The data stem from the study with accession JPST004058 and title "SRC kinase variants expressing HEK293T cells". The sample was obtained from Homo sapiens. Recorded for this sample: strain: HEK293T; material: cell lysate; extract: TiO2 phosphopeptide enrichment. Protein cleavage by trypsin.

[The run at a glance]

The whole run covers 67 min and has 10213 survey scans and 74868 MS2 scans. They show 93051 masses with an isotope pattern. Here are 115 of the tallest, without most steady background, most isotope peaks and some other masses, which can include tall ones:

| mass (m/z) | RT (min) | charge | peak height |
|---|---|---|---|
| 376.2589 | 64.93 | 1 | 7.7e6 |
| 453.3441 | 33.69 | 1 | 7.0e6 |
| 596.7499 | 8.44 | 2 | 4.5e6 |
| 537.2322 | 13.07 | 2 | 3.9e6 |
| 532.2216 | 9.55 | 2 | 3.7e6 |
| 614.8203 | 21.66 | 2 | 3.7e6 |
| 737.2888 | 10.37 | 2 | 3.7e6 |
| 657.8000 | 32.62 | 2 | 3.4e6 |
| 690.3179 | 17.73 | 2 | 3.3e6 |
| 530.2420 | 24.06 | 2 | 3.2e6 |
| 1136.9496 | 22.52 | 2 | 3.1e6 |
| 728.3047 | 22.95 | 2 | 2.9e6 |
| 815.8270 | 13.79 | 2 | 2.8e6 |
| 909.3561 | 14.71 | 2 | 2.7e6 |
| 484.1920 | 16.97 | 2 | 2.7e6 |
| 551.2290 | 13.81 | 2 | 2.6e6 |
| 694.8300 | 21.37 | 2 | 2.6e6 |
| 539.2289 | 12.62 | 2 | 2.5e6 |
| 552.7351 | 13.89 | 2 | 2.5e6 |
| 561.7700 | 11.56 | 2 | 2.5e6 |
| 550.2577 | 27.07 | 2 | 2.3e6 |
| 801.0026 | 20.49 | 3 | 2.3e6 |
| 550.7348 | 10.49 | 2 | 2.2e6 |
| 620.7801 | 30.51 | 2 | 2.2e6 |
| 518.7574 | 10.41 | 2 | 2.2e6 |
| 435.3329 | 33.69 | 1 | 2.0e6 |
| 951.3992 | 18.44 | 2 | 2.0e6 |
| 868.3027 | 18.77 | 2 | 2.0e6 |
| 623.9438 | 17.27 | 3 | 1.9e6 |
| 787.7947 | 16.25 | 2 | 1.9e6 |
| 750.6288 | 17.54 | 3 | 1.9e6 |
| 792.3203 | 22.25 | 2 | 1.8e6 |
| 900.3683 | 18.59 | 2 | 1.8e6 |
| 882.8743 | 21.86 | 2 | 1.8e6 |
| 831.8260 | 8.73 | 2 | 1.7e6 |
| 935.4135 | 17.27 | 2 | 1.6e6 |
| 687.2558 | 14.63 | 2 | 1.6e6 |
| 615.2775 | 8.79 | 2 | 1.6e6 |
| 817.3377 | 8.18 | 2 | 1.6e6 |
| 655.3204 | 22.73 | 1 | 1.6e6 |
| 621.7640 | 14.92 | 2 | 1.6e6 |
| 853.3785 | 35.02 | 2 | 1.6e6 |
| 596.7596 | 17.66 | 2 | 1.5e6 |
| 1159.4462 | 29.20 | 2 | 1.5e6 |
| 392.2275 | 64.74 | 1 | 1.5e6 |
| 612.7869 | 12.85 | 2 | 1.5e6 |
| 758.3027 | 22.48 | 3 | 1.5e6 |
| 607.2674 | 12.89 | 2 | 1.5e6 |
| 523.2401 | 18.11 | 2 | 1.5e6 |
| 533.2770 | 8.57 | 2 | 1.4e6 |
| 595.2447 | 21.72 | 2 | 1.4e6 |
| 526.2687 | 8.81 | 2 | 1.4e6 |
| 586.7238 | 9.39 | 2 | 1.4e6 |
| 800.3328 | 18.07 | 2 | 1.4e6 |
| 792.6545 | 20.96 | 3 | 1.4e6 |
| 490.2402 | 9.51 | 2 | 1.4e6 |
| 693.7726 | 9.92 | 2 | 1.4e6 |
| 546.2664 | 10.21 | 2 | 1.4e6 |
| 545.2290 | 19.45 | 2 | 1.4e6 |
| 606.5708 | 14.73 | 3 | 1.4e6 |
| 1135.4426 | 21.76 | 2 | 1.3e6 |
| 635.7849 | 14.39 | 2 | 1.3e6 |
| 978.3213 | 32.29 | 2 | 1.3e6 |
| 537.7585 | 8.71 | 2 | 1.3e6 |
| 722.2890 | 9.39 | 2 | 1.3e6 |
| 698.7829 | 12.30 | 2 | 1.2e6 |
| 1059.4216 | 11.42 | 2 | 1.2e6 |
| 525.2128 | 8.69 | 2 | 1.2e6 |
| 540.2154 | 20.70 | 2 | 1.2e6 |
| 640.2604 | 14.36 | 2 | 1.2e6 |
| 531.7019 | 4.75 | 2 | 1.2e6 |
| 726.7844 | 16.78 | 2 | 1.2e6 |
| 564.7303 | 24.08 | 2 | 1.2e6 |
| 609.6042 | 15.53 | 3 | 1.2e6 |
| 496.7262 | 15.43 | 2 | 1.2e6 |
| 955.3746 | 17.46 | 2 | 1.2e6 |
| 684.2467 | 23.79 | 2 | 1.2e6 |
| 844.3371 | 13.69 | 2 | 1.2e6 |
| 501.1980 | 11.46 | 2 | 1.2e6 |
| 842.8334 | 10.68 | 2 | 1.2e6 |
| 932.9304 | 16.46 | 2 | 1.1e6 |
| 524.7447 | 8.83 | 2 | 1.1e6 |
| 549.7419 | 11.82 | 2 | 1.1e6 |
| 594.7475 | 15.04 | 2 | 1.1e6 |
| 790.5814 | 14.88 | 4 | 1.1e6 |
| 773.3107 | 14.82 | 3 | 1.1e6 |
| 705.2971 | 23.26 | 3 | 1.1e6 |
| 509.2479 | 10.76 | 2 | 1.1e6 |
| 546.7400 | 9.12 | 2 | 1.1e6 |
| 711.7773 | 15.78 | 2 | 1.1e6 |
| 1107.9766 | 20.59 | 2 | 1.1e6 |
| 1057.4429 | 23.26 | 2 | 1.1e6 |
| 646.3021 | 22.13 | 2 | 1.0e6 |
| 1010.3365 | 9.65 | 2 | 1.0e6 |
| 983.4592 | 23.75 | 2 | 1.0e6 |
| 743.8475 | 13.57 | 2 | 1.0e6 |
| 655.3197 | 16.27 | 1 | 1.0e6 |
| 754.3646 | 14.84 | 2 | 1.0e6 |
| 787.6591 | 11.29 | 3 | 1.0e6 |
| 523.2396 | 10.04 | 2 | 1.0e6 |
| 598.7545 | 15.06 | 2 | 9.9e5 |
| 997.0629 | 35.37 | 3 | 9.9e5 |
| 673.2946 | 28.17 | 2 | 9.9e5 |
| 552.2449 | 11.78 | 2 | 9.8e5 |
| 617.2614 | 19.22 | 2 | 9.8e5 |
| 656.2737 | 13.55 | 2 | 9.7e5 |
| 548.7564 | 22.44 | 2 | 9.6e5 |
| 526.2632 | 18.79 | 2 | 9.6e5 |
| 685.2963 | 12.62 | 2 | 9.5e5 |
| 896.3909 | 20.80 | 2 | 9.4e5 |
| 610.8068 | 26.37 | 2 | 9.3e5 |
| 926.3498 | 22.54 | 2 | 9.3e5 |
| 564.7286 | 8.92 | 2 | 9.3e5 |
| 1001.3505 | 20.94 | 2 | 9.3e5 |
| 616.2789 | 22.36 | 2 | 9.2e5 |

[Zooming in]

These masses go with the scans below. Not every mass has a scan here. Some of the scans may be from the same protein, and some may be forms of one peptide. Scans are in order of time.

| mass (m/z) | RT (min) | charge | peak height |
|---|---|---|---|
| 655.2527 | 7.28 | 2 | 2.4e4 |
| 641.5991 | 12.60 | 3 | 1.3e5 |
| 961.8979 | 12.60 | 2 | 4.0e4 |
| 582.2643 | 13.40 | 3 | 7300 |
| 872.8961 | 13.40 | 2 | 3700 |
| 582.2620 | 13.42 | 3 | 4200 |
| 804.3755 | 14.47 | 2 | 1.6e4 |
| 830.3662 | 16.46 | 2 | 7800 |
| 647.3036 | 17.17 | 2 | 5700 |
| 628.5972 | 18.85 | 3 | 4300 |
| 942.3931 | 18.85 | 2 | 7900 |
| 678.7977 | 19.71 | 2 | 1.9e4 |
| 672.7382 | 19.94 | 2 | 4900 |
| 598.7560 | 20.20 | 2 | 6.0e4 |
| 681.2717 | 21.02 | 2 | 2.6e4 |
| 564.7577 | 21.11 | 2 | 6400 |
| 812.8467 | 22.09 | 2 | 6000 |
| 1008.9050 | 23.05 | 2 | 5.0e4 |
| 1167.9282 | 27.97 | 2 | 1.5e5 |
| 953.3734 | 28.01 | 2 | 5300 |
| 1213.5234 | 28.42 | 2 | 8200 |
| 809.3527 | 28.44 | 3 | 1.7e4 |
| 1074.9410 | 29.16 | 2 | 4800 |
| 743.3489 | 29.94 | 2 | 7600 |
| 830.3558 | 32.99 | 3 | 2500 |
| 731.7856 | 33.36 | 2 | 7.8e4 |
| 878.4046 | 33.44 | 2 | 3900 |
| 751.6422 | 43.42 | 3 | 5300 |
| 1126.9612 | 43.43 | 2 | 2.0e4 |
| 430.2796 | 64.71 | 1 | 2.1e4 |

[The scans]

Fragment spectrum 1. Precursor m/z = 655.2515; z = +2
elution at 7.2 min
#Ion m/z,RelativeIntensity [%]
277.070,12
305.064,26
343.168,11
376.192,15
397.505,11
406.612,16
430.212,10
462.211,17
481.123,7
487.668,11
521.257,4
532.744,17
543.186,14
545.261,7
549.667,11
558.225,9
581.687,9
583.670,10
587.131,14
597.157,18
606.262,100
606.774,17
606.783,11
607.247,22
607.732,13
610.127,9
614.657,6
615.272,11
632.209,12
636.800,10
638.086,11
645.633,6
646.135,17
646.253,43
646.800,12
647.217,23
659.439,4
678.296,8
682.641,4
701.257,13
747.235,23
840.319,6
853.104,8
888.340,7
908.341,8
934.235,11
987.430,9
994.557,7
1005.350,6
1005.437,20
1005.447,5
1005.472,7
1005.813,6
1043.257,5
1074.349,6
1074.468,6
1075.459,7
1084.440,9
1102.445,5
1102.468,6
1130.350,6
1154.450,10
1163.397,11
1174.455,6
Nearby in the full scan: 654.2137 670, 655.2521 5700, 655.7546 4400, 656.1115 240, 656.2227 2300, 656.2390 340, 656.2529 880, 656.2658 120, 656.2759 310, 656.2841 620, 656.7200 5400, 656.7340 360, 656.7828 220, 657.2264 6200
Candidates:
- HS[Phospho]PTEDEESAK - 99%
Protein: Microtubule-associated protein 1B (MAP1B, P46821)
Labelled peaks: prec-H3PO4^2+ 606.262; prec-H2O^2+ 646.253; b2 305.064; b6 747.235; y9 1005.437; a2 277.070; b5 632.209; b10 1163.397; y9-H2O 987.430; y6 678.296; y5-H2O 545.261; b9-H2O 1074.349; y10-H3PO4 1074.468

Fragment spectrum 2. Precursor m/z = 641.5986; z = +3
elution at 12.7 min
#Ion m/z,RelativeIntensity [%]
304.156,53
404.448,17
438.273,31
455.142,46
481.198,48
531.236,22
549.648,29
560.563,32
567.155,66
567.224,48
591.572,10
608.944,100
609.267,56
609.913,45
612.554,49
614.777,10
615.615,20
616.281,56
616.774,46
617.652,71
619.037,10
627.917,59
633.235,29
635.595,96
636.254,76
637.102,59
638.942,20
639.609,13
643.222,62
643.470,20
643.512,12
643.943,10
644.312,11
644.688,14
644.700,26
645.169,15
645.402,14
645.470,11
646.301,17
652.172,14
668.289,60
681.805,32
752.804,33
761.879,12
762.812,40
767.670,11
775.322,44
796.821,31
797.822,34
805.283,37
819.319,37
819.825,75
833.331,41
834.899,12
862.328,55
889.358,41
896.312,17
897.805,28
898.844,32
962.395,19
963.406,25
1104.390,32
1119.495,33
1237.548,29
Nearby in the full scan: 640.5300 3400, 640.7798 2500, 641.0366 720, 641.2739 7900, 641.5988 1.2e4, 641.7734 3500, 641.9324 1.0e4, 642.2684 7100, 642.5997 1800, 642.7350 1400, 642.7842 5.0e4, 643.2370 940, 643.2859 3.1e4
Candidates:
- ERDQGGFGDRNEY[Phospho]GSR - 90%
Protein: Far upstream element-binding protein 2 (KHSRP, Q92945)
Labelled peaks: prec-H3PO4^3+ 608.944; prec-H2O^3+ 635.595; int(RNEY[Phospho]) 643.222; y7^2+ 481.198; y9^2+ 567.224; b11^2+ 616.774; y6 805.283; y14^2+ 819.319; y13-H2O^2+ 752.804; b9 962.395

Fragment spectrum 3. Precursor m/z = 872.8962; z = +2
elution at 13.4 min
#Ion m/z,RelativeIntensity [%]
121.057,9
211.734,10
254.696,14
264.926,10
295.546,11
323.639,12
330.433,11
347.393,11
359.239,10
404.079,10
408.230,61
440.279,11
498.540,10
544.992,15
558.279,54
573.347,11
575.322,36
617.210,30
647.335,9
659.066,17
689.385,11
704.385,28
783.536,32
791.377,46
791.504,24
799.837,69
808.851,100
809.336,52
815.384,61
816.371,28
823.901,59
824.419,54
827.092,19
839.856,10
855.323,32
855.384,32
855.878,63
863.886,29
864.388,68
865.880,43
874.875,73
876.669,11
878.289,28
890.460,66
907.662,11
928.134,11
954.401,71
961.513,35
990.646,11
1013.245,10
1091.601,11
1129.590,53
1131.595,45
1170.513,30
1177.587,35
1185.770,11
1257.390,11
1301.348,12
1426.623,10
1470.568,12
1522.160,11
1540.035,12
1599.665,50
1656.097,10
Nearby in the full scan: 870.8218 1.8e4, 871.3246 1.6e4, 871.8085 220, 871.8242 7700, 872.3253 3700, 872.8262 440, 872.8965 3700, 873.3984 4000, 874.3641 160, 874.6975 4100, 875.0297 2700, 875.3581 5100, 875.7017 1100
Candidates:
- DKY[Phospho]EPAAVSEQGDKK - 98%
Protein: Sodium/potassium-transporting ATPase subunit alpha-1 (ATP1A1, P05023)
Labelled peaks: b8 954.401; b14^2+ 799.837; prec-NH3^2+ 864.388; y8 890.460; y14^2+ 815.384; prec-H3PO4^2+ 823.901; y5-NH3 558.279; y11 1129.590; y7 791.377; y5 575.322; y9 961.513; b7 855.323; prec-H2O^2+ 863.886; b13 1470.568

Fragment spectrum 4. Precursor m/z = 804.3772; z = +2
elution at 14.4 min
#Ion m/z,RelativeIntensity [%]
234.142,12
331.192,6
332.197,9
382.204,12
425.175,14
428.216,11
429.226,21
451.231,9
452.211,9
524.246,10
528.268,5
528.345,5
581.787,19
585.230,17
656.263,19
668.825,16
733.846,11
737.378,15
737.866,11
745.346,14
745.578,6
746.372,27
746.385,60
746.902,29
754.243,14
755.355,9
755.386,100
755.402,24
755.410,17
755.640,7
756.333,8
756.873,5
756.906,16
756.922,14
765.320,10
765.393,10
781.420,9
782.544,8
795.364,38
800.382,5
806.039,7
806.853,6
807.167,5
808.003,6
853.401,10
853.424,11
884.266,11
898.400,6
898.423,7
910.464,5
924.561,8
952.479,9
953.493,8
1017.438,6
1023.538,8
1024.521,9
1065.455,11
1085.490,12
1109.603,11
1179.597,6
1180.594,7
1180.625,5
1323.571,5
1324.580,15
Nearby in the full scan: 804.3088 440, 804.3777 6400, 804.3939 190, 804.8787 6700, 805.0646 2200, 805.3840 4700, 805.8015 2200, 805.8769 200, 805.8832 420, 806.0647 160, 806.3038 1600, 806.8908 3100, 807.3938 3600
Candidates:
- AAERPGEAAVASS[Phospho]PSK - 20%
- AAERPGEAAVAS[Phospho]SPSK - 10%
Protein: Myristoylated alanine-rich C-kinase substrate (MARCKS, P29966), if the peptide is right
Labelled peaks, assuming the first: prec-H3PO4^2+ 755.386; prec-H2O^2+ 795.364; y6 656.263; y5 585.230; y13^2+ 668.825; y2 234.142; y11-H2O 1065.455; b9 853.424; b10 952.479; b11 1023.538; b13-H3PO4 iso1 1180.594; b13-H3PO4 1179.597; y3 331.192

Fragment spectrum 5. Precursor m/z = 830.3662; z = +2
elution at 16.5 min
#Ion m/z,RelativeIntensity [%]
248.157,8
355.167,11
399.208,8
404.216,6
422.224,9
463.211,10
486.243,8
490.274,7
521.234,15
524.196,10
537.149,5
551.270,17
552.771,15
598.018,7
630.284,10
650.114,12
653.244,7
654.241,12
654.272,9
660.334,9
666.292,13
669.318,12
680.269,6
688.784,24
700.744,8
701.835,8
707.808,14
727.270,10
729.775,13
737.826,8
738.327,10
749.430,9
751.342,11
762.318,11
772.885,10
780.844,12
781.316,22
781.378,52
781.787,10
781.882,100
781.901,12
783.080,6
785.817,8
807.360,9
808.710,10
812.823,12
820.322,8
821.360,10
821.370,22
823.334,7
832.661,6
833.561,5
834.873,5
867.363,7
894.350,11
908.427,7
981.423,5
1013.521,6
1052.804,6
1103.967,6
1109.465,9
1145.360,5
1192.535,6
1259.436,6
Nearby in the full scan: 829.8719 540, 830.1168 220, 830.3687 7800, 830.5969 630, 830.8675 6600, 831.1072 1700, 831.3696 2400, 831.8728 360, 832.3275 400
Candidates:
- GQGRSS[Phospho]VDLEESSTK - 85%
- GQGRS[Phospho]SVDLEESSTK - 10%
Protein: Biorientation of chromosomes in cell division protein 1-like 1 (BOD1L1, Q8NFC6)
Labelled peaks, assuming the first: prec-H3PO4^2+ 781.378; y5 551.270; prec-H2O^2+ 821.360; y13^2+ iso1 738.327; y12-H3PO4^2+ 660.334; b10 1109.465; y4 422.224; b12-H2O^2+ 654.272; b5 486.243; y13^2+ 737.826; y2 248.157; b4 399.208; b6 653.244; y8 908.427; y4-H2O 404.216

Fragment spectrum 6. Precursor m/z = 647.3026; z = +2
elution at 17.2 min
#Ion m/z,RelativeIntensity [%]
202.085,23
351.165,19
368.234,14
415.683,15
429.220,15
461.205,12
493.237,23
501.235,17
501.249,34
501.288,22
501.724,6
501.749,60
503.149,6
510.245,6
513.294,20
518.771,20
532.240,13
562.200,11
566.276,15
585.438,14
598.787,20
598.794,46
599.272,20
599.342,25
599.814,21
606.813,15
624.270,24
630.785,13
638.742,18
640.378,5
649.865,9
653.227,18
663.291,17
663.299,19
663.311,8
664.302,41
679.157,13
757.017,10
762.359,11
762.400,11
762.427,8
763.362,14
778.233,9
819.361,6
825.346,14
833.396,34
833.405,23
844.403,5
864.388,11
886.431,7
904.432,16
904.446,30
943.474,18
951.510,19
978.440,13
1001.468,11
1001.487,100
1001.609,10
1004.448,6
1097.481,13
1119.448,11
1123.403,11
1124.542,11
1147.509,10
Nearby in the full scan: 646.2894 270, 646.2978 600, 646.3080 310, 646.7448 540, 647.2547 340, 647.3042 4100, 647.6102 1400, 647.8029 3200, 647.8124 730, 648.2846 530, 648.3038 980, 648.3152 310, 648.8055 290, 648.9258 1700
Candidates:
- YEPAAVSEQGDK - 99%
Protein: Sodium/potassium-transporting ATPase subunit alpha-1 (ATP1A1, P05023)
Labelled peaks: y10 1001.487; y8 833.396; y10^2+ 501.249; y6 663.291; y9 904.432; b5 532.240; b4 461.205; y7 762.359; y9-H2O 886.431

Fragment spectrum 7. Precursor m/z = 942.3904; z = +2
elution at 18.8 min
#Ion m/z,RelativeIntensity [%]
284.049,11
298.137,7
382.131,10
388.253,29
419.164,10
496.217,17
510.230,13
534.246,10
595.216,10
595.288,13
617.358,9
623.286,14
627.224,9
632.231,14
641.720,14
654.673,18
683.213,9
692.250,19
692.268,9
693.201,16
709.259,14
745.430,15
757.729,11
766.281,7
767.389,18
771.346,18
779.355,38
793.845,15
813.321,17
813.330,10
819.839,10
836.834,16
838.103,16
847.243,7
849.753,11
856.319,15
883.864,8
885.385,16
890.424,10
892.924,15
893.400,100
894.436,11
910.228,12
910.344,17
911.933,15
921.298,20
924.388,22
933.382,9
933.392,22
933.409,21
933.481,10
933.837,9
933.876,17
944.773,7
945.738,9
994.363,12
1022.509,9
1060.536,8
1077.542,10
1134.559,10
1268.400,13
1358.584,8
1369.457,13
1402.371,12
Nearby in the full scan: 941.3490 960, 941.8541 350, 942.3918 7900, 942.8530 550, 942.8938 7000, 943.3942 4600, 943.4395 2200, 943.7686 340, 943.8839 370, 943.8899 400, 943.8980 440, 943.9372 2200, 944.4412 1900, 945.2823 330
Candidates:
- DEHLQQY[Phospho]QEVC[Carbamidomethyl]AQR - 90%
Protein: FK506-binding protein 15 (FKBP15, Q5T1M5)
Labelled peaks: prec-H3PO4^2+ 893.400; prec-NH3^2+ 933.876; b5 623.286; a5 595.288; b7 994.363; y7 890.424; b3 382.131; y4 534.246; prec-H2O^2+ 933.382

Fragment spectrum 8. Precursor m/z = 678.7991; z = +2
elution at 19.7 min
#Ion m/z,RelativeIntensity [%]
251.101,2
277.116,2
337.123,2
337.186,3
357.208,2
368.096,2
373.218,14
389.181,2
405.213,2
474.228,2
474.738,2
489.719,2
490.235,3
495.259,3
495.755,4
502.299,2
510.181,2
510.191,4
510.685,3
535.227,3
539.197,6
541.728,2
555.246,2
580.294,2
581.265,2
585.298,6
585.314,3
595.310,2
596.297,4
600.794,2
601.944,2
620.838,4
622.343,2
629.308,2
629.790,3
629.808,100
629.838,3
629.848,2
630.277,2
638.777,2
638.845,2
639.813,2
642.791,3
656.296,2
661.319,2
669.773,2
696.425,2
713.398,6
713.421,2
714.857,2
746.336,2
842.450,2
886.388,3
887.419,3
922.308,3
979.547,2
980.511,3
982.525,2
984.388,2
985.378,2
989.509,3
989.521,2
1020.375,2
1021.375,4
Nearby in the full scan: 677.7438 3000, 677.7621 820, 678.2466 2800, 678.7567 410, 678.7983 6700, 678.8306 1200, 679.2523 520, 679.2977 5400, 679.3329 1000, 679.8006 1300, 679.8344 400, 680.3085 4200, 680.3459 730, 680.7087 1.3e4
Candidates:
- S[Phospho]AEFEKPDPTR - 99%
Protein: Zinc finger CCHC domain-containing protein 17 (ZCCHC17, Q9NP64)
Labelled peaks: prec-H3PO4^2+ 629.808; y3 373.218; y6 713.398; y5 585.298; y8 989.509; y8^2+ 495.259; b8-H3PO4 886.388; b8 984.388; y6^2+ 357.208; int(FEK) 405.213; y10^2+ 595.310; y7 842.450

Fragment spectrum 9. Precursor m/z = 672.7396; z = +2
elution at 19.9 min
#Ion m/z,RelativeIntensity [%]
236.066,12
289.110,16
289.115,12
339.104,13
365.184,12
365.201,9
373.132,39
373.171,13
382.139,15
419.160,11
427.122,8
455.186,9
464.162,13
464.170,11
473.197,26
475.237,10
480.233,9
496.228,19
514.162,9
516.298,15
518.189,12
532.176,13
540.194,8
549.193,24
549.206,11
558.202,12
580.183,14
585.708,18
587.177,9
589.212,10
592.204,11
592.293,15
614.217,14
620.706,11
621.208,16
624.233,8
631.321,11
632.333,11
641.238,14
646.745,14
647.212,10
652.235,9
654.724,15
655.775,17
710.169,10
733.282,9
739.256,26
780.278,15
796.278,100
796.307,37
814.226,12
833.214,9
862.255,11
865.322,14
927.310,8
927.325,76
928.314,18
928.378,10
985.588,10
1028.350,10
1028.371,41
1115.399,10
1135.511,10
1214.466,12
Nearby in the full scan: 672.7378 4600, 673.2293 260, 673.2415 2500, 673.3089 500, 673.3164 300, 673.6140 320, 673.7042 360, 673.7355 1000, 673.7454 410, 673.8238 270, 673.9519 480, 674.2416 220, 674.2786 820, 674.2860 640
Candidates:
- DNSTMGY[Phospho]MM[Oxidation]AK - 90%
- DNSTMGY[Phospho]M[Oxidation]MAK - 10%
Protein: Heat shock protein HSP 90-beta (HSP90AB1, P08238) (or a close relative)
Labelled peaks, assuming the first: y6 796.278; y8 1028.371; y5 739.256; b5 549.193; y4 496.228; b5-NH3 532.176; y7^2+ 464.162; y9^2+ 558.202; a3 289.115; y3 365.184; y9 1115.399; y7 927.310

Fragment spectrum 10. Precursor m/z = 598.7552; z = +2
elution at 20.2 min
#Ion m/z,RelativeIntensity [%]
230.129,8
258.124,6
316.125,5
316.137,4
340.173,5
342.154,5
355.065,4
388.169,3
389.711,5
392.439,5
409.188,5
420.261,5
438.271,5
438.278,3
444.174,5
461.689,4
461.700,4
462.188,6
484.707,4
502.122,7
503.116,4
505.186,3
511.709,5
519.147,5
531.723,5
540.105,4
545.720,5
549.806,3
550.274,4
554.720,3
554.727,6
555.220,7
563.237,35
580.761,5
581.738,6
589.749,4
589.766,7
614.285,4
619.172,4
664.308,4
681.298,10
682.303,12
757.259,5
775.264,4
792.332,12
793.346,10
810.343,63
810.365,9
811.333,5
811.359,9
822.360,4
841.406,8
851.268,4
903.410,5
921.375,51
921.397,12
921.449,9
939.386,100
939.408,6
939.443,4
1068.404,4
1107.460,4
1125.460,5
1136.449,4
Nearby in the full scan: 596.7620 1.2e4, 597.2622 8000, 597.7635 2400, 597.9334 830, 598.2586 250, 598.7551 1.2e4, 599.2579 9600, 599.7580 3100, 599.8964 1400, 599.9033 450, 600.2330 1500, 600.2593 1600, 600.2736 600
Candidates:
- AWEEY[Phospho]YKK - 95%
Protein: Far upstream element-binding protein 2 (KHSRP, Q92945) (or a close relative)
Labelled peaks: y6 939.386; y5 810.343; y6-H2O 921.375; y7^2+ 563.237; y5-H2O 792.332; y4 681.298; a2 230.129; int(EEY[Phospho]) 502.122; b2 258.124; y7 1125.460; y3 438.271; y3-H2O 420.261; prec-H2O^2+ 589.749; y7-H2O 1107.460; y7-NH3^2+ 554.720

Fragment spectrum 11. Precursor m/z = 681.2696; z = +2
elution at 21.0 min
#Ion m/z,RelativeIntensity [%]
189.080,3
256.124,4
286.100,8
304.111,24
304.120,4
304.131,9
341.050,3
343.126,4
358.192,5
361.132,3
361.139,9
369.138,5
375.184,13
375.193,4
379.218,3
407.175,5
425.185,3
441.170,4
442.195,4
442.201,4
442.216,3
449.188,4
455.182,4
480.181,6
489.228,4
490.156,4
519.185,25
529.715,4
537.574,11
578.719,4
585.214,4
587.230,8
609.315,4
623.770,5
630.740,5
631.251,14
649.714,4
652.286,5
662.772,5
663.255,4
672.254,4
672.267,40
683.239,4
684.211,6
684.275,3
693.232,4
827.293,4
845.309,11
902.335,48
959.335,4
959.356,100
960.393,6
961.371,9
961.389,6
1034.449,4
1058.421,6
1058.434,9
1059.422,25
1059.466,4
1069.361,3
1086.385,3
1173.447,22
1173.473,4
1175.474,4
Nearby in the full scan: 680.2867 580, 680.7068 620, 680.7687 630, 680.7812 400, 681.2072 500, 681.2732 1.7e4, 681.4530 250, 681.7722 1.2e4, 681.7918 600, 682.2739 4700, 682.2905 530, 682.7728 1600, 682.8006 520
Candidates:
- TSDVGGYYY[Phospho]EK - 95%
Protein: Microtubule-associated protein 1B (MAP1B, P46821)
Labelled peaks: y7 959.356; y6 902.335; prec-H2O^2+ 672.267; y3 519.185; b3 304.111; y9 1173.447; y5 845.309; y9^2+ 587.230; b3-H2O 286.100; y8 1058.421; y7^2+ 480.181; y10^2+ 630.740; y8^2+ 529.715; y5-H2O 827.293; b5-H2O 442.195; y9-NH3^2+ 578.719; b9 1086.385

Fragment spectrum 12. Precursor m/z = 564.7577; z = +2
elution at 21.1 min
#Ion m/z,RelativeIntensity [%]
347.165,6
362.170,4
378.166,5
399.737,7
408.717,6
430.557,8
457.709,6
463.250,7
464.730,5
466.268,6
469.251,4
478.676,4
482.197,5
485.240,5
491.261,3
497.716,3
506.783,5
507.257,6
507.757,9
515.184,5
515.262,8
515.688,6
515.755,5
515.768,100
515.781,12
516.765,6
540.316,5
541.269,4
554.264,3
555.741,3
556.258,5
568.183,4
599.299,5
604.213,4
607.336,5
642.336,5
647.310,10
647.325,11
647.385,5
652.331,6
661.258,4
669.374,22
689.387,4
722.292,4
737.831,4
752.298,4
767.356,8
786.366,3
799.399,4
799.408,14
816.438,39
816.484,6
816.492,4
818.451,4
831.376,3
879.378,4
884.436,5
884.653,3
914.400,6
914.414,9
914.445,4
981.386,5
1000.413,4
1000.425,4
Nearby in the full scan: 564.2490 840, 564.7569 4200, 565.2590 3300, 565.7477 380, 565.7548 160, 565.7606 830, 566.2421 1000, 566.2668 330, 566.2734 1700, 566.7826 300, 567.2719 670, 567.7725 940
Candidates:
- DVFERPS[Phospho]AK - 99%
Protein: Microfibrillar-associated protein 1 (MFAP1, P55081)
Labelled peaks: prec-H3PO4^2+ 515.768; y7-H3PO4 816.438; y6-H3PO4 669.374; b5 647.310; y7 914.414; y6 767.356; y7^2+ 457.709; y7-H3PO4^2+ 408.717; y5-H3PO4 540.316; b8-H3PO4 884.436; y4 482.197; b3 362.170

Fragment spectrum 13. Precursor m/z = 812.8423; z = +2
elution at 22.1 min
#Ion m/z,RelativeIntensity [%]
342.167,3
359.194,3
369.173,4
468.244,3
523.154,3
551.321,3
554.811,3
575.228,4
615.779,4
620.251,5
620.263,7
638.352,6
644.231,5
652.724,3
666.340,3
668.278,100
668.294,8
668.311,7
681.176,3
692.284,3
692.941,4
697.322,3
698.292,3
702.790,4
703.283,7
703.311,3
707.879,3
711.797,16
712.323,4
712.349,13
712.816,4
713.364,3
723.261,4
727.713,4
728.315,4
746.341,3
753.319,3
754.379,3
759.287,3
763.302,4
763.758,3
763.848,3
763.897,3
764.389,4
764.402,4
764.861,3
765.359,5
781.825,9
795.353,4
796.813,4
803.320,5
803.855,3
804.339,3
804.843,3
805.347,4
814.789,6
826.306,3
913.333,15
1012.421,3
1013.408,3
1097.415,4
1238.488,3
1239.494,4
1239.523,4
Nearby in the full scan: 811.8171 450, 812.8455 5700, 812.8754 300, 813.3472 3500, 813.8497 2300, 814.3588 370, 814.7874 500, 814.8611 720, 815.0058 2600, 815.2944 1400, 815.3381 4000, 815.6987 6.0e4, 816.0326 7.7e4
Candidates:
- TTSPPEVSGYSY[Phospho]EK - 35%
- TTSPPEVSGY[Phospho]SYEK - 35%
- TTSPPEVSGYS[Phospho]YEK - 15%
Protein: Microtubule-associated protein 1B (MAP1B, P46821)
Labelled peaks, assuming the first: y11^2+ 668.278; y12^2+ 711.797; y7 913.333; b7 712.349; y12-NH3^2+ 703.283; y10 iso1 1239.494; y12-H2O^2+ 702.790; b4-H2O 369.173; prec-NH3^2+ iso2 805.347; y10 1238.488; y13-H2O^2+ 753.319; prec-H3PO4^2+ 763.848; prec-NH3^2+ iso1 804.843; y8 1012.421; y6 826.306; prec-NH3^2+ 804.339

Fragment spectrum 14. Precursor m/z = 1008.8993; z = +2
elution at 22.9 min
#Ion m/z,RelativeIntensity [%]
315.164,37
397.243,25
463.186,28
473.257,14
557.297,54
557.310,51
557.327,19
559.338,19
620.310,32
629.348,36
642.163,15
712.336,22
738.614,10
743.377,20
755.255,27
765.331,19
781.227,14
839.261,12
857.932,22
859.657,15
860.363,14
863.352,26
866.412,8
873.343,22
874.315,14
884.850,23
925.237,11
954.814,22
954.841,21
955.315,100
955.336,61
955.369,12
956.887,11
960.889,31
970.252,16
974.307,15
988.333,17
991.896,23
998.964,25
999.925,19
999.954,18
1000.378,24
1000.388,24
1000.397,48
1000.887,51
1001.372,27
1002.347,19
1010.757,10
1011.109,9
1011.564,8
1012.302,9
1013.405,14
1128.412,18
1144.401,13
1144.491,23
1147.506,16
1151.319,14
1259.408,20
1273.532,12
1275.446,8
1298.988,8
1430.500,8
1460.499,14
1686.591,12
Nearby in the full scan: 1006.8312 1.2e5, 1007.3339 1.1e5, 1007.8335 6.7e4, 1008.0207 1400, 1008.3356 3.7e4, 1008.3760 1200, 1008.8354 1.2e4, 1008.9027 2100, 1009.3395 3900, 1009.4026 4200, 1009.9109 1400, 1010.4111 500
Candidates:
- WS[Phospho]NIYEDNGDDAPQNAK - 50%
- WSNIY[Phospho]EDNGDDAPQNAK - 40%
Protein: UPF0690 protein C1orf52 (C1orf52, Q8N6N3)
Labelled peaks, assuming the first: y5 557.310; prec-NH3^2+ iso1 1000.887; y3-NH3 315.164; prec-NH3^2+ 1000.388; y11 1144.491; y7 743.377; b7 988.333; b12 1460.499; y12 1273.532

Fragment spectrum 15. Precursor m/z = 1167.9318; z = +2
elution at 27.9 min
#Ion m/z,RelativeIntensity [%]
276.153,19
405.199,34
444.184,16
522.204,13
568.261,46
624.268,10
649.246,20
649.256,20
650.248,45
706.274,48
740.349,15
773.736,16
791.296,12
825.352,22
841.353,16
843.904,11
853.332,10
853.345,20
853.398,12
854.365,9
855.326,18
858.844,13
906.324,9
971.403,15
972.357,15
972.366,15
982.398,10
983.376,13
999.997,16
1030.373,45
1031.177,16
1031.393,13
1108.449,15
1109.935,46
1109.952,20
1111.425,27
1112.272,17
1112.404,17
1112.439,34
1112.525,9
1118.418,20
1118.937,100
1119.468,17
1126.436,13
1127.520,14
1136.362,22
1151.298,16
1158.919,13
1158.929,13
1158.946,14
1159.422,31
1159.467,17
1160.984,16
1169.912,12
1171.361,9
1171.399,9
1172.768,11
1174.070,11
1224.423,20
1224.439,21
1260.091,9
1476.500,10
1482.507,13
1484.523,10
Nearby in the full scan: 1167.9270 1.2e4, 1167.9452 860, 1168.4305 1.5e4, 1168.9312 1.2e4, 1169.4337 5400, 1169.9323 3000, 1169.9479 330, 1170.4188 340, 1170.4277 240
Candidates:
- FEDEGAGFEESS[Phospho]ETGDYEEK - 60%
- FEDEGAGFEES[Phospho]SETGDYEEK - 35%
- FEDEGAGFEESSET[Phospho]GDYEEK - 5%
Protein: Microtubule-associated protein 1B (MAP1B, P46821)
Labelled peaks, assuming the first: prec-H3PO4^2+ 1118.937; b7 706.274; y4 568.261; y3 405.199; prec-NH3^2+ 1159.422; b10 1111.425; b6 649.246; y10 1224.423; y2 276.153; y7 841.353; y17^2+ 972.357; prec-H2O^2+ 1158.919; y16-H3PO4^2+ 858.844; y10-H3PO4 1126.436; y12 1482.507; b8 853.332; b13-H2O 1476.500; b9 982.398

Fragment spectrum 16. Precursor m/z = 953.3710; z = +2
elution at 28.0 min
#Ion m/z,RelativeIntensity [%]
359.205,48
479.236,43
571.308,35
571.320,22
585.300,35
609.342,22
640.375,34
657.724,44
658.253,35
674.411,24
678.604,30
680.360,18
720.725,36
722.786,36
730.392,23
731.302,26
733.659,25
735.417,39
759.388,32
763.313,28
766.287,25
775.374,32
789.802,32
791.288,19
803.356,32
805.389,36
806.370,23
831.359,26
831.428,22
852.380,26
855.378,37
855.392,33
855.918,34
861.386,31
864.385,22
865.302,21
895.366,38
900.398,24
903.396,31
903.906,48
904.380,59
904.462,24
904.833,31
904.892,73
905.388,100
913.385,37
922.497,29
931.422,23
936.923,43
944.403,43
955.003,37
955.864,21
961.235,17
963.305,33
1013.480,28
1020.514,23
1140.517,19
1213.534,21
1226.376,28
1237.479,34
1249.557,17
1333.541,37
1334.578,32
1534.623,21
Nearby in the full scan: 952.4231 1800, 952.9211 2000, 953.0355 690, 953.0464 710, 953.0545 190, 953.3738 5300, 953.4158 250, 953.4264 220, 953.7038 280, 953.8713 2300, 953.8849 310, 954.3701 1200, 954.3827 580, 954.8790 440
Candidates:
- TRTS[Phospho]S[Phospho]EASMDAAYLDK - 20%
- T[Phospho]RTSS[Phospho]EASMDAAYLDK - 20%
- T[Phospho]RTS[Phospho]SEASMDAAYLDK - 10%
- TRTSS[Phospho]EAS[Phospho]MDAAYLDK - 10%
Protein: ORC ubiquitin ligase 1 (OBI1, Q5W0B1), if the peptide is right
Labelled peaks, assuming the first: prec-H3PO4^2+ 904.380; b3 359.205; b10 1226.376; y11 1213.534; y6 680.360

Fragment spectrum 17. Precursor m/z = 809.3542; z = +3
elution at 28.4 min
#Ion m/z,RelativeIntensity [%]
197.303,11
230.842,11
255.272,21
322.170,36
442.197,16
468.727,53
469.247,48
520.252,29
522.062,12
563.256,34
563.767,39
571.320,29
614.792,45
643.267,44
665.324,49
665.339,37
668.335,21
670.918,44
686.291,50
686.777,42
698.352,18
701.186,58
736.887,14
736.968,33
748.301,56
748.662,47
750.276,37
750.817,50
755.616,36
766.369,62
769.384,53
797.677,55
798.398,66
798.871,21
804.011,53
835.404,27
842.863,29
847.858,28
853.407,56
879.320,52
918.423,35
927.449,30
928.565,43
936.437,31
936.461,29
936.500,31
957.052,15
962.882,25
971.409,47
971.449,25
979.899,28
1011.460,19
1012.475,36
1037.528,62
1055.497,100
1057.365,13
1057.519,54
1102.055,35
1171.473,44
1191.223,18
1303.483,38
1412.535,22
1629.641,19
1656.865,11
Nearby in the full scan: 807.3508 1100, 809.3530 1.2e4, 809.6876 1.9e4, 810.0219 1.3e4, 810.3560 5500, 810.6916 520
Candidates:
- HGDEIITSTTSNY[Phospho]ETQTFSSK - 85%
Protein: Pre-mRNA-processing-splicing factor 8 (PRPF8, Q6P2Q9)
Labelled peaks: b10 1055.497; y7 798.398; b7 766.369; b8 853.407; b9-H2O^2+ 468.727; y11^2+ 686.291; b6 665.324; b17-NH3^2+ 971.409; b9-H2O 936.437; y8 927.449; b17^2+ 979.899; b8-H2O 835.404

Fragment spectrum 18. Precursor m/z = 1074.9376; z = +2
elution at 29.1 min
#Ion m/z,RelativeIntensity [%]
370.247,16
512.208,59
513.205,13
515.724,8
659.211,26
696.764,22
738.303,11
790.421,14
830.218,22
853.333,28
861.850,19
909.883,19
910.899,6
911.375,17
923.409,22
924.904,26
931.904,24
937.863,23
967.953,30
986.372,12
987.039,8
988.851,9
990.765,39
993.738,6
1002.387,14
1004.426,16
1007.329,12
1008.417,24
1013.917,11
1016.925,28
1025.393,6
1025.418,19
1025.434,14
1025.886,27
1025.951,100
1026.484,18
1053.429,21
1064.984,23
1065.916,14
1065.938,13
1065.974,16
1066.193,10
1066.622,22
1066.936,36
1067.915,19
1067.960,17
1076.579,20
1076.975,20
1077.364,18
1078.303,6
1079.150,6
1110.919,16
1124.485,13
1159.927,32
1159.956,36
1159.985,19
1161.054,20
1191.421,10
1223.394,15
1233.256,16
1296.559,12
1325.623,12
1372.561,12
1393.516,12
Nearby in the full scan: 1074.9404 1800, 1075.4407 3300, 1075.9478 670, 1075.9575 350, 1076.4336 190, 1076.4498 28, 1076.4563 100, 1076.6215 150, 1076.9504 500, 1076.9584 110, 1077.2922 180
Candidates:
- TTKT[Phospho]PEDGDY[Phospho]SYEIIEK - 45%
- TTKT[Phospho]PEDGDYSY[Phospho]EIIEK - 35%
Protein: Microtubule-associated protein 1B (MAP1B, P46821), if the peptide is right
Labelled peaks, assuming the first: prec-H3PO4^2+ 1025.951; b4 512.208; b7 853.333; y15-H3PO4^2+ 924.904; prec-H2O^2+ 1065.938; b9^2+ 513.205; y8 1124.485; y10 1296.559; b6 738.303; b9 1025.393

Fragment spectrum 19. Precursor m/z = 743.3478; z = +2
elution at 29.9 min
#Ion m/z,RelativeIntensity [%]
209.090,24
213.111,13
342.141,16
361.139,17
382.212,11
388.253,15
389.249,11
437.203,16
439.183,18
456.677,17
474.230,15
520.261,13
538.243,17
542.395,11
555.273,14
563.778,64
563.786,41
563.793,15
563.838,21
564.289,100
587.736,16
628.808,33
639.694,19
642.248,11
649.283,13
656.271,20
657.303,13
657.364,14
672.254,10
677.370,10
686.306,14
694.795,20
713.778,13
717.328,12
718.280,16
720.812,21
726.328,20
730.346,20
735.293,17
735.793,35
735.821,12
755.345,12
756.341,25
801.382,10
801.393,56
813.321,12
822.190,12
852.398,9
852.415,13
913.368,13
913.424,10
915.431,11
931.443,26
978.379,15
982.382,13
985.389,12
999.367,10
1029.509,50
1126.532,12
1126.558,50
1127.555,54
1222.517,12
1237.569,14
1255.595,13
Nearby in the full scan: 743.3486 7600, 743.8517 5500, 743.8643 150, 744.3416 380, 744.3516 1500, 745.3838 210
Candidates:
- ETEPVEAY[Phospho]VIQK - 99%
Protein: Microtubule-associated protein 1B (MAP1B, P46821)
Labelled peaks: y9^2+ 563.778; y6 801.393; y9 iso1 1127.555; y8 1029.509; y9 1126.558; b7 756.341; y5 730.346; b4-H2O 439.183; b5-H2O 538.243; y3 388.253; y9-NH3^2+ 555.273; y10-H2O 1237.569; y10 1255.595; y7-NH3 913.424; b8 999.367

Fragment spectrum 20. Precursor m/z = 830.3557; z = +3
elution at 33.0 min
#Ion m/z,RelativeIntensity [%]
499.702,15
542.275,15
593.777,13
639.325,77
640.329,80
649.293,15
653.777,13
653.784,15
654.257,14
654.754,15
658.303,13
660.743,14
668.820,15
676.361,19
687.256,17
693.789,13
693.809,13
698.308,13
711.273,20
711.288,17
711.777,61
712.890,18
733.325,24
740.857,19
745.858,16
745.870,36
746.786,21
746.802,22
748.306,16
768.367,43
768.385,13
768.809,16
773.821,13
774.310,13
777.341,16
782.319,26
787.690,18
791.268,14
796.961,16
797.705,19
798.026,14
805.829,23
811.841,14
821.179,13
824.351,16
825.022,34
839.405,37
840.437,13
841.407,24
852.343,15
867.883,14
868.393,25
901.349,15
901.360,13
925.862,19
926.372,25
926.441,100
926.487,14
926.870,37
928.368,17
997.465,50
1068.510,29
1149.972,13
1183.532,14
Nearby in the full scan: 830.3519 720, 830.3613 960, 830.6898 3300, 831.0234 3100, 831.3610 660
Candidates:
- TATC[Carbamidomethyl]HS[Phospho]SSSPPIDAASAEPYGFR - 20%
- TATC[Carbamidomethyl]HSSSS[Phospho]PPIDAASAEPYGFR - 20%
- T[Phospho]ATC[Carbamidomethyl]HSSSSPPIDAASAEPYGFR - 15%
- TATC[Carbamidomethyl]HSS[Phospho]SSPPIDAASAEPYGFR - 15%
Protein: Microtubule-associated protein 1B (MAP1B, P46821), if the peptide is right
Labelled peaks, assuming the first: y8 926.441; y5 639.325; y9 997.465; y6 768.367; y7 839.405; y14^2+ 745.870; y10 1068.510; b15^2+ 782.319; b15-H3PO4^2+ 733.325; b14^2+ 746.786; b13^2+ 711.273; b18^2+ 925.862; prec-H3PO4^3+ 797.705; prec-H2O^3+ 824.351; b17-H2O^2+ 852.343; b10-H3PO4^2+ 499.702; b9-H3PO4 901.349; y4 542.275; y11 1183.532; y21-H2O^2+ 1149.972

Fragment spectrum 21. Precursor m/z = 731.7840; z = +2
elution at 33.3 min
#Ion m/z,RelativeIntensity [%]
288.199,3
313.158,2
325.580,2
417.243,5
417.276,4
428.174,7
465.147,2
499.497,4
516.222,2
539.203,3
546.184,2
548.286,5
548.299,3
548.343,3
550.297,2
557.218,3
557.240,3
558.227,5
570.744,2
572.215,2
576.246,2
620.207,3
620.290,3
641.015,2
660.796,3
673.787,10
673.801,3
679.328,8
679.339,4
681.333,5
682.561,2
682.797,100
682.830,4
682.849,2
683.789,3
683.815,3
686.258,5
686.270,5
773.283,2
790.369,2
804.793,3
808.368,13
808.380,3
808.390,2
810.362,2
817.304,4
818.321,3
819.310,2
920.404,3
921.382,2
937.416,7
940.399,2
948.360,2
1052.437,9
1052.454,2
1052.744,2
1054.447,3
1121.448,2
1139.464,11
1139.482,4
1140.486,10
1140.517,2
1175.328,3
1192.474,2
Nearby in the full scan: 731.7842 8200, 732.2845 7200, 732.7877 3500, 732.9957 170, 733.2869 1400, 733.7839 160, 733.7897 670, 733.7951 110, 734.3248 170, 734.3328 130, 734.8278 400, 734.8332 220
Candidates:
- GS[Phospho]VSDEEMMELR - 85%
- GSVS[Phospho]DEEMMELR - 10%
Protein: Plastin-2 (LCP1, P13796)
Labelled peaks, assuming the first: prec-H3PO4^2+ 682.797; y6 808.368; y9 1139.464; y8 1052.437; y5 679.328; b5-H3PO4 428.174; y7 937.416; b7-H3PO4 686.258; y4 548.286; y3 417.243; b8-H3PO4 817.304; y2 288.199; b6-H3PO4 557.218; y6-H2O 790.369; b9-H3PO4 948.360; y9-H2O 1121.448

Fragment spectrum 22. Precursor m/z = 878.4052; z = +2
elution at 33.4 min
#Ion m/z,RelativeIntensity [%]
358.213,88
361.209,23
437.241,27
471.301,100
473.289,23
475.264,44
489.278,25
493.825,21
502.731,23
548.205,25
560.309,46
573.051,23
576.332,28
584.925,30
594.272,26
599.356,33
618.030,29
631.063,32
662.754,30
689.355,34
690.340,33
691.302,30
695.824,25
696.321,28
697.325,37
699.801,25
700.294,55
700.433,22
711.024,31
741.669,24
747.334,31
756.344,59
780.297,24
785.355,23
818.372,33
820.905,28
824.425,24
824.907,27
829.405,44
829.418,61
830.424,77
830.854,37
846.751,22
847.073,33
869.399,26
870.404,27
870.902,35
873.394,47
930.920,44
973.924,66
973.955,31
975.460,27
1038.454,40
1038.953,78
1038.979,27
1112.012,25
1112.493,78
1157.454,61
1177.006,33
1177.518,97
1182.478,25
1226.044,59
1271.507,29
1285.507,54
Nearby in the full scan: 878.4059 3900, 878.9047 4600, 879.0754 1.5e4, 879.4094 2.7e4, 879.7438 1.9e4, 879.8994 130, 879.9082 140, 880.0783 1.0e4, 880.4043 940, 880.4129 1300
Candidates:
- MILIQDGS[Phospho]QNTNVDK - 75%
Protein: Far upstream element-binding protein 2 (KHSRP, Q92945), if the peptide is right
Labelled peaks: b4 471.301; b3 358.213; prec-H3PO4^2+ 829.418; y10 1157.454; y13^2+ 756.344; y11 1285.507; b5 599.356; y6 690.340; y13-H2O^2+ 747.334; y11-H3PO4^2+ 594.272; prec-H2O^2+ 869.399; y12^2+ 699.801; y3 361.209

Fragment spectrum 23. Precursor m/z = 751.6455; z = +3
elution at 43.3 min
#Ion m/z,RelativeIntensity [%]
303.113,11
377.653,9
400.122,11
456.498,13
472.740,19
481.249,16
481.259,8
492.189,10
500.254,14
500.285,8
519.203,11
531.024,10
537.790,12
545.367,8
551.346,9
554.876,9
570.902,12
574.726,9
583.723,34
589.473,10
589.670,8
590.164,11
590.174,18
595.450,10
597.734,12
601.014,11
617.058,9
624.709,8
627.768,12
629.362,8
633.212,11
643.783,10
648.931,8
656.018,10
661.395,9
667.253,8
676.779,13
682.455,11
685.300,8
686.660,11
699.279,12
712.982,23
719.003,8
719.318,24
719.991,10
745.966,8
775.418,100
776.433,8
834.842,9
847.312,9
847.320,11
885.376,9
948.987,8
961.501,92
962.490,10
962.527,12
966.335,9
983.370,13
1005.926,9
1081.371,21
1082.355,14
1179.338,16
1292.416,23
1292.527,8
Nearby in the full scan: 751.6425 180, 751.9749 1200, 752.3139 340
Candidates:
- RGTGQS[Phospho]DDS[Phospho]DIWDDTALIK - 85%
Protein: Survival motor neuron protein (SMN1, Q16637)
Labelled peaks: y7 775.418; y8 961.501; b11 1292.416; b10-H3PO4 1081.371; y8-NH3^2+ 472.740; b10^2+ 590.174; y8^2+ 481.249; b10 1179.338; b5 500.254; b11-H3PO4^2+ 597.734; y9^2+ 537.790; b9-H3PO4 966.335; b6 667.253; prec-NH3^3+ 745.966; y5 545.367

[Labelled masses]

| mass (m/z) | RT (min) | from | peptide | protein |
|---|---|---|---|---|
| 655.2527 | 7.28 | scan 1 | HS[Phospho]PTEDEESAK | MAP1B |
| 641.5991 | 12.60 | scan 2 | ERDQGGFGDRNEY[Phospho]GSR | KHSRP |
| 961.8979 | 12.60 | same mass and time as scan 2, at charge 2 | ERDQGGFGDRNEY[Phospho]GSR | KHSRP |
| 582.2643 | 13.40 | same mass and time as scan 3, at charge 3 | DKY[Phospho]EPAAVSEQGDKK | ATP1A1 |
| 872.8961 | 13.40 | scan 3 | DKY[Phospho]EPAAVSEQGDKK | ATP1A1 |
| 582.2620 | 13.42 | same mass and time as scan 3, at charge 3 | DKY[Phospho]EPAAVSEQGDKK | ATP1A1 |
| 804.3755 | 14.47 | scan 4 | AAERPGEAAVASS[Phospho]PSK (only a guess) | MARCKS, if the peptide is right |
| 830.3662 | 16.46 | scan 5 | GQGRSS[Phospho]VDLEESSTK (site uncertain) | BOD1L1 |
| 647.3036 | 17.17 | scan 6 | YEPAAVSEQGDK | ATP1A1 |
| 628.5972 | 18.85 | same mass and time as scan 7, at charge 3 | DEHLQQY[Phospho]QEVC[Carbamidomethyl]AQR | FKBP15 |
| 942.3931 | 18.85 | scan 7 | DEHLQQY[Phospho]QEVC[Carbamidomethyl]AQR | FKBP15 |
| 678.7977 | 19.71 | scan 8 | S[Phospho]AEFEKPDPTR | ZCCHC17 |
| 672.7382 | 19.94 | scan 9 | DNSTMGY[Phospho]MM[Oxidation]AK (site uncertain) | HSP90AB1 (or a close relative) |
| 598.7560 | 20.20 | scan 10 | AWEEY[Phospho]YKK | KHSRP (or a close relative) |
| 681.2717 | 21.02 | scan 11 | TSDVGGYYY[Phospho]EK | MAP1B |
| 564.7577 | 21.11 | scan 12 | DVFERPS[Phospho]AK | MFAP1 |
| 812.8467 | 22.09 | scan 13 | TTSPPEVSGYSY[Phospho]EK (site uncertain) | MAP1B |
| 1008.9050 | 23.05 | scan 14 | WS[Phospho]NIYEDNGDDAPQNAK (site uncertain) | C1orf52 |
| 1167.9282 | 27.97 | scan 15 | FEDEGAGFEESS[Phospho]ETGDYEEK (site uncertain) | MAP1B |
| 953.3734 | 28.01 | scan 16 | TRTS[Phospho]S[Phospho]EASMDAAYLDK (only a guess) | OBI1, if the peptide is right |
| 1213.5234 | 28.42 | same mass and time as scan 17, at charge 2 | HGDEIITSTTSNY[Phospho]ETQTFSSK | PRPF8 |
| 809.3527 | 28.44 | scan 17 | HGDEIITSTTSNY[Phospho]ETQTFSSK | PRPF8 |
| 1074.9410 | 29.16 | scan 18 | TTKT[Phospho]PEDGDY[Phospho]SYEIIEK (only a guess) | MAP1B, if the peptide is right |
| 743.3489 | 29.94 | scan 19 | ETEPVEAY[Phospho]VIQK | MAP1B |
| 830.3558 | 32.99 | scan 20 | TATC[Carbamidomethyl]HS[Phospho]SSSPPIDAASAEPYGFR (only a guess) | MAP1B, if the peptide is right |
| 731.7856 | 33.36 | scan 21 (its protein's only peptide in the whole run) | GS[Phospho]VSDEEMMELR (site uncertain) | LCP1 (rests on one peptide) |
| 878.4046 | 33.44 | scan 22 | MILIQDGS[Phospho]QNTNVDK (uncertain) | KHSRP, if the peptide is right |
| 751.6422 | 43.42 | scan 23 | RGTGQS[Phospho]DDS[Phospho]DIWDDTALIK | SMN1 |
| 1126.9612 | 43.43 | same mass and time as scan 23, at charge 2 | RGTGQS[Phospho]DDS[Phospho]DIWDDTALIK | SMN1 |
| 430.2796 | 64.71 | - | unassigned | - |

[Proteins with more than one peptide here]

- Scans 1, 11, 13, 15 and 19: 5 peptides of Microtubule-associated protein 1B (MAP1B, P46821). These scans cover residues 869-880, 926-945, 969-979, 1898-1908 and 1963-1976 of its 2468 residues. Scans 18 and 20 may belong here too.
- Scans 2 and 10: 2 peptides of Far upstream element-binding protein 2 (KHSRP, Q92945). These scans cover residues 305-320 and 621-628 of its 711 residues. 1 of the peptides could also come from a close relative. Scan 22 may belong here too.
- Scans 3 and 6: 2 peptides of Sodium/potassium-transporting ATPase subunit alpha-1 (ATP1A1, P05023). These scans cover residues 8-22 of its 1023 residues.